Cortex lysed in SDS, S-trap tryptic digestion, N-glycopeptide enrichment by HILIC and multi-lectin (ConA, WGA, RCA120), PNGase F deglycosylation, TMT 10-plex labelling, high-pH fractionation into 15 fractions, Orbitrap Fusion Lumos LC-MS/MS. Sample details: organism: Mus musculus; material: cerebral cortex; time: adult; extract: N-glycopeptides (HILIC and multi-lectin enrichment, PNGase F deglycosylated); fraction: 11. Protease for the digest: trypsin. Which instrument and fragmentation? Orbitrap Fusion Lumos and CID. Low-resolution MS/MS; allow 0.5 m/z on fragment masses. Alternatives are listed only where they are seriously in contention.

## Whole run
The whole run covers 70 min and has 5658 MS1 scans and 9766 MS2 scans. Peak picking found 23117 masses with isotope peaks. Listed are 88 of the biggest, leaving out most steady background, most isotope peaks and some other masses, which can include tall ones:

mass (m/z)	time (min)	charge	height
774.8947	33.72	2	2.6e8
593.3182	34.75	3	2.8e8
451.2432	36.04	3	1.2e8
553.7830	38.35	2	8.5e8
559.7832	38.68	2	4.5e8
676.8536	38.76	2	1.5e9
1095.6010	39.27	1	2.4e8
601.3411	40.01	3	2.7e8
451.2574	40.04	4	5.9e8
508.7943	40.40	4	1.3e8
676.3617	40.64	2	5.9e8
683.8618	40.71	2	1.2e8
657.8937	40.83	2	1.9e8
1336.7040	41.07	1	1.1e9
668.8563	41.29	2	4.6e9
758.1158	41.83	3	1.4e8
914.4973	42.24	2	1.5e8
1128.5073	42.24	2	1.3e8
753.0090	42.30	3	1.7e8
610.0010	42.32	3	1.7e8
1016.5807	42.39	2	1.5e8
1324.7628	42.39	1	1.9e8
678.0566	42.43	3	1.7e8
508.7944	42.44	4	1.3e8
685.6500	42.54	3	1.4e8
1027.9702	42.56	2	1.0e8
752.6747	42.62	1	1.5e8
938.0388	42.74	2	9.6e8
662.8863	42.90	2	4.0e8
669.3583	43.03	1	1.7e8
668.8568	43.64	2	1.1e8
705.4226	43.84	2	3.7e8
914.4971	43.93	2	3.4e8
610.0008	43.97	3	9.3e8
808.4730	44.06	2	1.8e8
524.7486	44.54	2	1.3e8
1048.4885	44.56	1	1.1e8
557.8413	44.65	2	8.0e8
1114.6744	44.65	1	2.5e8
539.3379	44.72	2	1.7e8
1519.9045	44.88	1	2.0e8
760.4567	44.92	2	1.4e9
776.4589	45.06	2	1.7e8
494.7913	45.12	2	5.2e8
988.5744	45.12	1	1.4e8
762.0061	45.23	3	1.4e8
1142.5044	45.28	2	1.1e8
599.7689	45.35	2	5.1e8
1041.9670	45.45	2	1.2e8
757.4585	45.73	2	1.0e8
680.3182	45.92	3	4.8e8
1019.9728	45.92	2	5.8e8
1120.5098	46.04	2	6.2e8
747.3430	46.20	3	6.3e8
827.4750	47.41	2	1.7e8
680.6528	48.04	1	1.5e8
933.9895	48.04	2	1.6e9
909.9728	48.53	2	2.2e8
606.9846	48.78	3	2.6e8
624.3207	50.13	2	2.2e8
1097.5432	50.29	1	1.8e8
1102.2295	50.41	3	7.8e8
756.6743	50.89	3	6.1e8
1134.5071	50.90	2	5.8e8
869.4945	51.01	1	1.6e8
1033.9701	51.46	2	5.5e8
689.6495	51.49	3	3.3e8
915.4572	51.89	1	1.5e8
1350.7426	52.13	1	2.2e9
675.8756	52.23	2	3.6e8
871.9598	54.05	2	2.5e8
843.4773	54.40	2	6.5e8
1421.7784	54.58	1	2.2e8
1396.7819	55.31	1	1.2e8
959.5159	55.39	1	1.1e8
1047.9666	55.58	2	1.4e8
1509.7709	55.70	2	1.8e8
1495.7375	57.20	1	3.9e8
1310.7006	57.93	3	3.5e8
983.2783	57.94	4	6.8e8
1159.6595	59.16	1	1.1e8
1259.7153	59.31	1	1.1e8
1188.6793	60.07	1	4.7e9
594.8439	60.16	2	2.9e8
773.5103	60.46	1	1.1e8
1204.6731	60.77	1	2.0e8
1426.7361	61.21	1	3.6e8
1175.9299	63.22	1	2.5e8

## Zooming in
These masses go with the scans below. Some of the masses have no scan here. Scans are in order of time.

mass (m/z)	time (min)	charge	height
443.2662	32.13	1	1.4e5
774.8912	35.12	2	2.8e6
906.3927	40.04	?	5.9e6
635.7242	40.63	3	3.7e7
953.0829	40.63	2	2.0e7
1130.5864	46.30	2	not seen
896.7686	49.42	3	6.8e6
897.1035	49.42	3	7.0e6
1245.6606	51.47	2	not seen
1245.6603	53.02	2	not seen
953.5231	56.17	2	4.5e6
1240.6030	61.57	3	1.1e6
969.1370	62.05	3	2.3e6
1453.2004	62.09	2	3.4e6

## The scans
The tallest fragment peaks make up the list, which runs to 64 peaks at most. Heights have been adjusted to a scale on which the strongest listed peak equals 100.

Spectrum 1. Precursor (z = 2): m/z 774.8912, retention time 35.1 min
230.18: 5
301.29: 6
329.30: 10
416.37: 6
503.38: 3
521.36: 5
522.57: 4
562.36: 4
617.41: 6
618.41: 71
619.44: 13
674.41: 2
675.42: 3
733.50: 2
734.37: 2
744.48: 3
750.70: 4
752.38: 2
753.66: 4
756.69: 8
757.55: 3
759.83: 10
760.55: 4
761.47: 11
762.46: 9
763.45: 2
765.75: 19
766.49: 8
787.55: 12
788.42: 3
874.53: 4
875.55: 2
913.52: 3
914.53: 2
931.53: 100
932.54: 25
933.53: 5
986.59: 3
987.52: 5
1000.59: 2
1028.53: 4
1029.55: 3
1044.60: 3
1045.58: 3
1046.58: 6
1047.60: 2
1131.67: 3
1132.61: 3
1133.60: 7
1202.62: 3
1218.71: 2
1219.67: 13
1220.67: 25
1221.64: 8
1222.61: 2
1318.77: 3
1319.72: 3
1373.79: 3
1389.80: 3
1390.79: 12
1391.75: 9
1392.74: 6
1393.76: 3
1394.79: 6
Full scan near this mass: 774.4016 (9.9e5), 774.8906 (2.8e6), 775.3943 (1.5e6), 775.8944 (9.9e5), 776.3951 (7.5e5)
Peak labels:
  301.29 a1
  329.30 b1
  416.37 b2
  503.38 b3
  562.36 y6
  618.41 b4
  619.44 b4+i
  675.42 b5
  734.37 a6
  744.48 b6-H2O
  762.46 b6
  763.45 b6+i
  765.75 prec-H2O²⁺
  787.55 y8
  788.42 y8+i
  874.53 y9
  875.55 y9+i
  913.52 y10-H2O
  931.53 y10
  932.54 y10+i
  987.52 b8
  1028.53 y11-H2O
  1044.60 b9
  1046.58 y11
  1047.60 y11+i
  1131.67 b10
  1133.60 y12
  1202.62 y13-H2O
  1218.71 b11
  1220.67 y13
  1221.64 y13+i
Possible sequences:
* (+229.16)-VSSN(+0.98)GSPQGSSVGR (very high, 98%)

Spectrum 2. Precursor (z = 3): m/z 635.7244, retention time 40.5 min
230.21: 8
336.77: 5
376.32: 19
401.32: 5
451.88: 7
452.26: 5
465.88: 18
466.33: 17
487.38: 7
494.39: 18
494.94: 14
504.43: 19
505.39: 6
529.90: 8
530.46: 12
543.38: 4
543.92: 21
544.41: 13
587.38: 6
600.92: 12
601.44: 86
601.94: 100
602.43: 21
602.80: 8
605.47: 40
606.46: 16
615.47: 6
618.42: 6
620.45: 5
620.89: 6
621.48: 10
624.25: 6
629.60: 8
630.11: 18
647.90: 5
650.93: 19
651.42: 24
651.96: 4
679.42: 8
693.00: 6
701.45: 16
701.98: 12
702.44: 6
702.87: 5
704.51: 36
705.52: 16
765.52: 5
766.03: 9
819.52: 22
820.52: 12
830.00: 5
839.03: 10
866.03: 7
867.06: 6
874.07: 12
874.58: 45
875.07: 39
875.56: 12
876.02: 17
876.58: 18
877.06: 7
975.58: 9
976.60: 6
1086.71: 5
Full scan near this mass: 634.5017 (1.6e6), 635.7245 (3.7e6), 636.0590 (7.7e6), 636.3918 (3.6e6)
Peak labels:
  376.32 y1
  465.88 b4²⁺
  487.38 y2-NH3
  494.39 b5²⁺
  504.43 y2
  505.39 y2+i
  543.92 b6²⁺ or y8-H2O²⁺
  601.44 b7²⁺
  605.47 y3
  606.46 y3+i
  630.11 prec-H2O³⁺
  650.93 b8²⁺ or y10-H2O²⁺
  701.45 b9²⁺
  704.51 y4
  705.52 y4+i
  765.52 b10²⁺
  819.52 y5
  820.52 y5+i
  975.58 y7
  976.60 y7+i
  1086.71 b6
Possible sequences:
* (+229.16)-K(+229.16)ITEGVN(+0.98)VTQK(+229.16) (very high, 98%)

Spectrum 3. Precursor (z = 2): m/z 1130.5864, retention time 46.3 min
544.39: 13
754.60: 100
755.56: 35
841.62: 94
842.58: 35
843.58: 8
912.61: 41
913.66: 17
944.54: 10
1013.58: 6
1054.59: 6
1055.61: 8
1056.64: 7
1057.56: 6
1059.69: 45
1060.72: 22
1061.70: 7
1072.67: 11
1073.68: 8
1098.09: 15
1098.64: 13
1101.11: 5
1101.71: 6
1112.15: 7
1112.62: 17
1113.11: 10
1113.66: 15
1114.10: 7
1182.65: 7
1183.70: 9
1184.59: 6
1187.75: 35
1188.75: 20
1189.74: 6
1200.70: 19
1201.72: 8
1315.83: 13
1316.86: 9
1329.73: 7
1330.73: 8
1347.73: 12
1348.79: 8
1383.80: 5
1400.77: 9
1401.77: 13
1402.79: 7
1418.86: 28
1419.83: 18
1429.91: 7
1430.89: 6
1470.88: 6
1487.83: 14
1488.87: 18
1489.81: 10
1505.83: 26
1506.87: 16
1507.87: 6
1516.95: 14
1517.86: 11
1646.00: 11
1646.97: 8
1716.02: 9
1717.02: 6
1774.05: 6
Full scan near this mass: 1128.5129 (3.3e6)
Peak labels:
  544.39 y4
  754.60 y6
  755.56 y6+i
  841.62 y7
  842.58 y7+i
  912.61 y8
  913.66 y8+i
  944.54 b9
  1055.61 b10-H2O
  1059.69 y9
  1060.72 y9+i
  1112.62 b11-H2O
  1183.70 b12-H2O
  1187.75 y11
  1188.75 y11+i
  1330.73 b13-H2O
  1401.77 b14-H2O
  1488.87 b15-H2O
  1517.86 y14
Possible sequences:
* LSTAIQESNEGAFASPIQLQR (high, 90%)

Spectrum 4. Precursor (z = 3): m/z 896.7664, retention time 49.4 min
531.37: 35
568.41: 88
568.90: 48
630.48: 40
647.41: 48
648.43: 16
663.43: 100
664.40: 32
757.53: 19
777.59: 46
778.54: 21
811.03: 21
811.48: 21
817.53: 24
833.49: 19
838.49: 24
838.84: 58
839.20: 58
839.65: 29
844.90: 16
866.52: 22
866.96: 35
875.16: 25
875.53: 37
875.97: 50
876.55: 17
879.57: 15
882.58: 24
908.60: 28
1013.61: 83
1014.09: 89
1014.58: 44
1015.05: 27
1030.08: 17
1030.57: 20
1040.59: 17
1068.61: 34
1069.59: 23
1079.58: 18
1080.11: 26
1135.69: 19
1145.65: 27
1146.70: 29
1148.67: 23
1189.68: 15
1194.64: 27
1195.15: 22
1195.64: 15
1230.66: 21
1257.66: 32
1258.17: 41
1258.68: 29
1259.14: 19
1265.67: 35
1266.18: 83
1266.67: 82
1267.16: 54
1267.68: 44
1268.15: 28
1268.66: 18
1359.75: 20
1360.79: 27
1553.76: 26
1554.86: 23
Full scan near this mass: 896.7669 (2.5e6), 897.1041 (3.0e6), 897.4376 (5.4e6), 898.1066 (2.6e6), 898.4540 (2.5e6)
Peak labels:
  531.37 b3
  568.41 y7²⁺
  630.48 b4
  663.43 y5
  664.40 y5+i
  777.59 b11²⁺ or b5
  811.03 y11²⁺
  908.60 b6
  1013.61 b13²⁺
  1030.08 y14²⁺
  1040.59 a7
  1068.61 b7
  1069.59 b7+i
  1079.58 y15²⁺
  1135.69 y7
  1194.64 y17²⁺
  1257.66 b17²⁺
  1553.76 b11
  1554.86 b11+i
Possible sequences:
* (+229.16)-ATEVFMC(+57.02)PLC(+57.02)DK(+229.16)N(+0.98)C(+57.02)SLQR (high, 95%)

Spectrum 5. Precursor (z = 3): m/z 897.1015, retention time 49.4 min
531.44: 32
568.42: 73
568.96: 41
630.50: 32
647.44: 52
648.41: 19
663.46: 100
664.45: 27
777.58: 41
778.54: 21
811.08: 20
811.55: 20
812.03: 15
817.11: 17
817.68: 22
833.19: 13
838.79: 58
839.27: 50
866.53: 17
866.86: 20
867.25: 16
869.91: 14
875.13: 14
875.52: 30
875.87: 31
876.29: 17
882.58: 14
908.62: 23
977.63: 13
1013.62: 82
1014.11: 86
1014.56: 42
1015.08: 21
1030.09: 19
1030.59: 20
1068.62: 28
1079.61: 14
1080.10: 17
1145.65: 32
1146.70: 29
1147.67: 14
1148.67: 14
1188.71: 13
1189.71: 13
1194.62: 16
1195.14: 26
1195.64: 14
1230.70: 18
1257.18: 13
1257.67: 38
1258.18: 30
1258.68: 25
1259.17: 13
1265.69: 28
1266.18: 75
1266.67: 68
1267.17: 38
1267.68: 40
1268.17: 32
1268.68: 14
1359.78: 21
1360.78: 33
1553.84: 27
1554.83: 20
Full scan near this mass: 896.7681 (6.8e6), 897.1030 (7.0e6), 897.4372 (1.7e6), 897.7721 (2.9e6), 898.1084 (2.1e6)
Peak labels:
  531.44 b3
  568.42 y7²⁺
  630.50 b4
  663.46 y5
  664.45 y5+i
  777.58 b5 or b11²⁺
  811.08 y11²⁺
  908.62 b6
  1013.62 b13²⁺
  1030.09 y14²⁺
  1068.62 b7
  1079.61 y15²⁺
  1194.62 y17²⁺
  1257.67 b17²⁺
  1553.84 b11
  1554.83 b11+i
Possible sequences:
* (+229.16)-ATEVFMC(+57.02)PLC(+57.02)DK(+229.16)N(+0.98)C(+57.02)SLQR via the M+1 peak (high, 85%)

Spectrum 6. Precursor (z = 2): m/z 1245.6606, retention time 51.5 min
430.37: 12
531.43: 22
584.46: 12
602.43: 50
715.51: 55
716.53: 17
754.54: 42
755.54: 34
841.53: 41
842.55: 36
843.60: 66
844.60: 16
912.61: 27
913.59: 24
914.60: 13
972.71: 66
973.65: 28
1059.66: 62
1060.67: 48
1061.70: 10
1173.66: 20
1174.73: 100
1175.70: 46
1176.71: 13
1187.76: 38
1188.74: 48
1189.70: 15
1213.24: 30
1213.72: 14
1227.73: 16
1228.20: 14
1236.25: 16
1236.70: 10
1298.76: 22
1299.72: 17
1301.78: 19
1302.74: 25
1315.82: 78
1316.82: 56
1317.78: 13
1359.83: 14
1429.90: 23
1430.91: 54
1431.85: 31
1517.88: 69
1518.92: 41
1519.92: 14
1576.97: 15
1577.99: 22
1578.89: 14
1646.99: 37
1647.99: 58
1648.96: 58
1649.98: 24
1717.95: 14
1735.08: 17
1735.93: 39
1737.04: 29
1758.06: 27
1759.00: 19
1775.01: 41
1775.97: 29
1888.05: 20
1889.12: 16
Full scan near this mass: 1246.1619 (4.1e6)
Peak labels:
  430.37 b2
  531.43 b3
  584.46 b4-H2O
  602.43 b4
  715.51 b5
  716.53 b5+i
  754.54 y6
  841.53 y7
  843.60 b6
  844.60 b6+i
  912.61 y8
  972.71 b7
  973.65 b7+i
  1059.66 y9 or b8
  1173.66 b9
  1187.76 y11
  1236.25 prec-H2O²⁺
  1298.76 y12-H2O
  1302.74 b10
  1316.82 y12
  1317.78 y12+i
  1359.83 b11
  1430.91 y13
  1431.85 y13+i
  1517.88 y14
  1518.92 y14+i
  1577.99 b13
  1578.89 b13+i
  1646.99 y15
  1717.95 b15-H2O
  1735.93 b15
  1737.04 b15+i
  1775.01 y16
  1775.97 y16+i
  1888.05 y17
  1889.12 y17+i
Possible sequences:
* (+229.16)-LSTAIQESNEGAFASPIQLQR via the M+1 peak (high, 95%)

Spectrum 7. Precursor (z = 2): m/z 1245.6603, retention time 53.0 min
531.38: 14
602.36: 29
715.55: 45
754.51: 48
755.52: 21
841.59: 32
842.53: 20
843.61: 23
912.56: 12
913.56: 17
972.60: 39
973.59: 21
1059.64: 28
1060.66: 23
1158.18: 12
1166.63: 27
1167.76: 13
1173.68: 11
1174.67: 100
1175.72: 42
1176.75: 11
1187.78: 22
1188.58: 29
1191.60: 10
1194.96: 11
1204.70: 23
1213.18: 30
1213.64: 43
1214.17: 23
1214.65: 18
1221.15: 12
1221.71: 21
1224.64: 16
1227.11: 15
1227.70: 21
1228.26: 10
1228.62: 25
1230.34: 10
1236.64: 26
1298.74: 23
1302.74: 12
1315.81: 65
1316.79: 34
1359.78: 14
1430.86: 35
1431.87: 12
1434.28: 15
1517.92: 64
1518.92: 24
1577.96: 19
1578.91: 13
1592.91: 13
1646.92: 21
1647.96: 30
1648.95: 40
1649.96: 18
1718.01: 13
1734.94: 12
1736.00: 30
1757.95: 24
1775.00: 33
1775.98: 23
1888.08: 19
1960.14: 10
Peak labels:
  531.38 b3
  602.36 b4
  715.55 b5
  754.51 y6
  755.52 y6+i
  841.59 y7
  842.53 y7+i
  843.61 b6
  912.56 y8
  972.60 b7
  973.59 b7+i
  1059.64 y9 or b8
  1173.68 b9
  1187.78 y11
  1298.74 y12-H2O
  1302.74 b10
  1316.79 y12
  1359.78 b11
  1430.86 y13
  1431.87 y13+i
  1517.92 y14
  1518.92 y14+i
  1577.96 b13
  1578.91 b13+i
  1646.92 y15
  1648.95 b14
  1649.96 b14+i
  1718.01 b15-H2O
  1736.00 b15
  1757.95 y16-NH3
  1775.00 y16
  1775.98 y16+i
  1888.08 y17
Possible sequences:
* (+229.16)-LSTAIQESNEGAFASPIQLQR via the M+1 peak (very high, 98%)

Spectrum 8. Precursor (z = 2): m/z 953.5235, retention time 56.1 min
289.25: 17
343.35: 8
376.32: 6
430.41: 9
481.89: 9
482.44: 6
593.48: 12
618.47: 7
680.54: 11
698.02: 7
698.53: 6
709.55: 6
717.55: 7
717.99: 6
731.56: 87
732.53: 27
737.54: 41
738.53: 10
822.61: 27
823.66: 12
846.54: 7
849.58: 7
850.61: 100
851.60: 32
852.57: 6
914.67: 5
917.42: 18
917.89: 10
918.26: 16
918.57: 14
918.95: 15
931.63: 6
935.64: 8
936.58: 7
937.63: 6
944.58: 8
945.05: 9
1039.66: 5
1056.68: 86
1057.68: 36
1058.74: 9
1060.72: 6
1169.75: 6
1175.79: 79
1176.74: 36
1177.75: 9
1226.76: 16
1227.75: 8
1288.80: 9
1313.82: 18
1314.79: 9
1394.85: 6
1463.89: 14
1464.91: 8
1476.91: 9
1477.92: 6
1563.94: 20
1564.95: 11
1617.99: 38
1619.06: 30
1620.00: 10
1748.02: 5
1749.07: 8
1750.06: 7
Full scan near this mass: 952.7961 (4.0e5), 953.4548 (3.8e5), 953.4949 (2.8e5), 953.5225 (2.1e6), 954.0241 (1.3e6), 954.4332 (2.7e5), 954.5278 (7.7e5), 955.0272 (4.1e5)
Peak labels:
  289.25 y2
  343.35 b1
  430.41 b2
  593.48 b3
  618.47 y5
  680.54 b4
  709.55 a5
  731.56 y6
  732.53 y6+i
  737.54 b5
  738.53 b5+i
  822.61 a6
  846.54 y7
  850.61 b6
  851.60 b6+i
  944.58 prec-H2O²⁺
  1039.66 y9-NH3
  1056.68 y9
  1057.68 y9+i
  1060.72 b8
  1169.75 y10
  1175.79 b9
  1176.74 b9+i
  1226.76 y11
  1227.75 y11+i
  1288.80 b10
  1313.82 y12
  1314.79 y12+i
  1476.91 y13
  1477.92 y13+i
  1563.94 y14
  1564.95 y14+i
  1617.99 b13
  1619.06 b13+i
Possible sequences:
* (+229.16)-LSYSGIPLN(+0.98)LTLDNR (very high, 99%)

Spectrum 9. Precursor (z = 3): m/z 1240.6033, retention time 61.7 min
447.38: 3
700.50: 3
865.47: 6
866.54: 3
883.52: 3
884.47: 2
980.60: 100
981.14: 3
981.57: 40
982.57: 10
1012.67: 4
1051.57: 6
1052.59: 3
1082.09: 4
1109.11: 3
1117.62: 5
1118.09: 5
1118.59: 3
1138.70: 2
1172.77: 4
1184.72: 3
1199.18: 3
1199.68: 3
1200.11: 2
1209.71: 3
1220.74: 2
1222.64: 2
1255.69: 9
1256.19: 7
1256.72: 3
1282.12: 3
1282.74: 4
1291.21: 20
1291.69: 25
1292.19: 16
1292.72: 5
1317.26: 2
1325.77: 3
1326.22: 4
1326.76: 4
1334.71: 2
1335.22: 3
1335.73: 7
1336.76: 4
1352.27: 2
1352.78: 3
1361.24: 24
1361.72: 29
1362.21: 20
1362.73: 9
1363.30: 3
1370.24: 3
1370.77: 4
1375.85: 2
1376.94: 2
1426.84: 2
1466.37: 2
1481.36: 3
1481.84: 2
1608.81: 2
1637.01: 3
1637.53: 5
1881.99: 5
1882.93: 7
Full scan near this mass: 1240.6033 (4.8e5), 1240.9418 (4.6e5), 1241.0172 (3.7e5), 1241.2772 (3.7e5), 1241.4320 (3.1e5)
Peak labels:
  883.52 y8
  980.60 y9
  1051.57 y10
  1052.59 y10+i
  1082.09 b17²⁺
  1117.62 b18²⁺
  1138.70 y11
  1199.18 b19²⁺
  1209.71 y12
  1222.64 b8
  1255.69 b20²⁺
  1291.21 b21²⁺
  1325.77 b22-H2O²⁺
  1334.71 b22²⁺
  1335.73 b9
  1336.76 b9+i
  1361.24 b23-H2O²⁺
  1608.81 b11
  1881.99 b14
  1882.93 b14+i
Possible sequences:
* (+229.16)-YNQETPMEIC(+57.02)LN(+0.98)GTPALAYLASAPPPLC(+57.02)PSGR via the M+1 peak (high, 85%)

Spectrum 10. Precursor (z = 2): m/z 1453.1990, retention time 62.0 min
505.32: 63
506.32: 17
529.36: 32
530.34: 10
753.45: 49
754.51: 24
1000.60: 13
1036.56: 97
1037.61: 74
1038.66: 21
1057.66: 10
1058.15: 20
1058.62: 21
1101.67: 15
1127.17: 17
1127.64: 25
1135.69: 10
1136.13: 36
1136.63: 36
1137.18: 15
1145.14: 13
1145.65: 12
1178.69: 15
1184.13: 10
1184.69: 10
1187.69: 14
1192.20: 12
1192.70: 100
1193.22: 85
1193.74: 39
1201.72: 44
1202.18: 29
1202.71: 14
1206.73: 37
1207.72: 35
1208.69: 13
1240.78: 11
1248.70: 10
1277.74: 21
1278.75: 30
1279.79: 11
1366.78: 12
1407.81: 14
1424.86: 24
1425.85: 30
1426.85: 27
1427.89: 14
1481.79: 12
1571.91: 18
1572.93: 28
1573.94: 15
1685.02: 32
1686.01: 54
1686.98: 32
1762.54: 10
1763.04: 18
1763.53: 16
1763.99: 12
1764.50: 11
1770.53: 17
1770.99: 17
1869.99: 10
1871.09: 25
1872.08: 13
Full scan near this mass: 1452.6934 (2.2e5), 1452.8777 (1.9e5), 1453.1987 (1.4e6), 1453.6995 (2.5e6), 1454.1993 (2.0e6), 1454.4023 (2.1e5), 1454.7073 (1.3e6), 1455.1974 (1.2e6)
Peak labels:
  505.32 y6
  506.32 y6+i
  529.36 b3
  530.34 b3+i
  753.45 b5
  754.51 b5+i
  1036.56 b8
  1037.61 b8+i
  1057.66 b18²⁺
  1145.65 y23²⁺
  1178.69 a10
  1206.73 b10
  1207.72 b10+i
  1277.74 b11
  1424.86 b12
  1481.79 y15
  1571.91 b13
  1685.02 b14
  1869.99 y19
Possible sequences:
* (+229.16)-SPDSHPADGIAFFISNIDSSIPSGSTG (high, 90%)

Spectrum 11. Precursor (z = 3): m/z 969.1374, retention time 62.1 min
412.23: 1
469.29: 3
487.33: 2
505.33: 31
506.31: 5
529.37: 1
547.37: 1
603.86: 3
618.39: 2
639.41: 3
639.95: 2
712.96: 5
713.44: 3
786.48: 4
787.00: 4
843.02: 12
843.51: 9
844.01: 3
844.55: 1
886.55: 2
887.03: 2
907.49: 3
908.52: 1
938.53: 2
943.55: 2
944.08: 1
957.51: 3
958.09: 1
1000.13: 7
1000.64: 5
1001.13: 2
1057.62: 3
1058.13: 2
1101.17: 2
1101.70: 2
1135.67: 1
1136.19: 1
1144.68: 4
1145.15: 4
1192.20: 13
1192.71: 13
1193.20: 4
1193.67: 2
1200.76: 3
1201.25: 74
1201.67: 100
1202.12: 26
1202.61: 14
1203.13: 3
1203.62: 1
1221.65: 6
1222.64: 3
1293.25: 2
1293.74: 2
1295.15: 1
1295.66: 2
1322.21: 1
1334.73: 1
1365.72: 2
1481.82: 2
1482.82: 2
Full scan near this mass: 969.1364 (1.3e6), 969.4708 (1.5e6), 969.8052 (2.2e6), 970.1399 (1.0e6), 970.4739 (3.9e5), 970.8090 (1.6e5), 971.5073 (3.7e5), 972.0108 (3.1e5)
The same neutral mass as scan 10, in a different charge state and at about the same time. Shared peaks include that scan's b18²⁺, y6 and y15.
Peak labels:
  487.33 y6-H2O
  505.33 y6
  506.31 y6+i
  603.86 b10²⁺
  639.41 b11²⁺
  712.96 b12²⁺
  786.48 b13²⁺
  843.02 b14²⁺
  886.55 b15²⁺
  907.49 y10
  908.52 y10+i
  1000.13 b17²⁺
  1057.62 b18²⁺
  1144.68 b20²⁺
  1192.20 b21-H2O²⁺
  1201.25 b21²⁺
  1221.65 y13
  1222.64 y13+i
  1334.73 y14
  1481.82 y15
  1482.82 y15+i
Possible sequences:
* (+229.16)-SPDSHPADGIAFFISNIDSSIPSGSTG (very high, 99%)

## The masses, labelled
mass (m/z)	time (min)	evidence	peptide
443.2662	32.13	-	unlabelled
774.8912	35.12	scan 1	(+229.16)-VSSN(+0.98)GSPQGSSVGR
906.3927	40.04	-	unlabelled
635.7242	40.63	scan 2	(+229.16)-K(+229.16)ITEGVN(+0.98)VTQK(+229.16)
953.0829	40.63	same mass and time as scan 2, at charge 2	(+229.16)-K(+229.16)ITEGVN(+0.98)VTQK(+229.16)
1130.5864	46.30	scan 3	LSTAIQESNEGAFASPIQLQR
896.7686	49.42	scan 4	(+229.16)-ATEVFMC(+57.02)PLC(+57.02)DK(+229.16)N(+0.98)C(+57.02)SLQR
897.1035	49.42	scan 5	(+229.16)-ATEVFMC(+57.02)PLC(+57.02)DK(+229.16)N(+0.98)C(+57.02)SLQR via the M+1 peak
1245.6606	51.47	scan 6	(+229.16)-LSTAIQESNEGAFASPIQLQR via the M+1 peak
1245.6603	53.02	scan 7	(+229.16)-LSTAIQESNEGAFASPIQLQR via the M+1 peak
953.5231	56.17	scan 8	(+229.16)-LSYSGIPLN(+0.98)LTLDNR
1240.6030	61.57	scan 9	(+229.16)-YNQETPMEIC(+57.02)LN(+0.98)GTPALAYLASAPPPLC(+57.02)PSGR via the M+1 peak
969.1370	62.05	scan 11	(+229.16)-SPDSHPADGIAFFISNIDSSIPSGSTG
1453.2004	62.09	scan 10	(+229.16)-SPDSHPADGIAFFISNIDSSIPSGSTG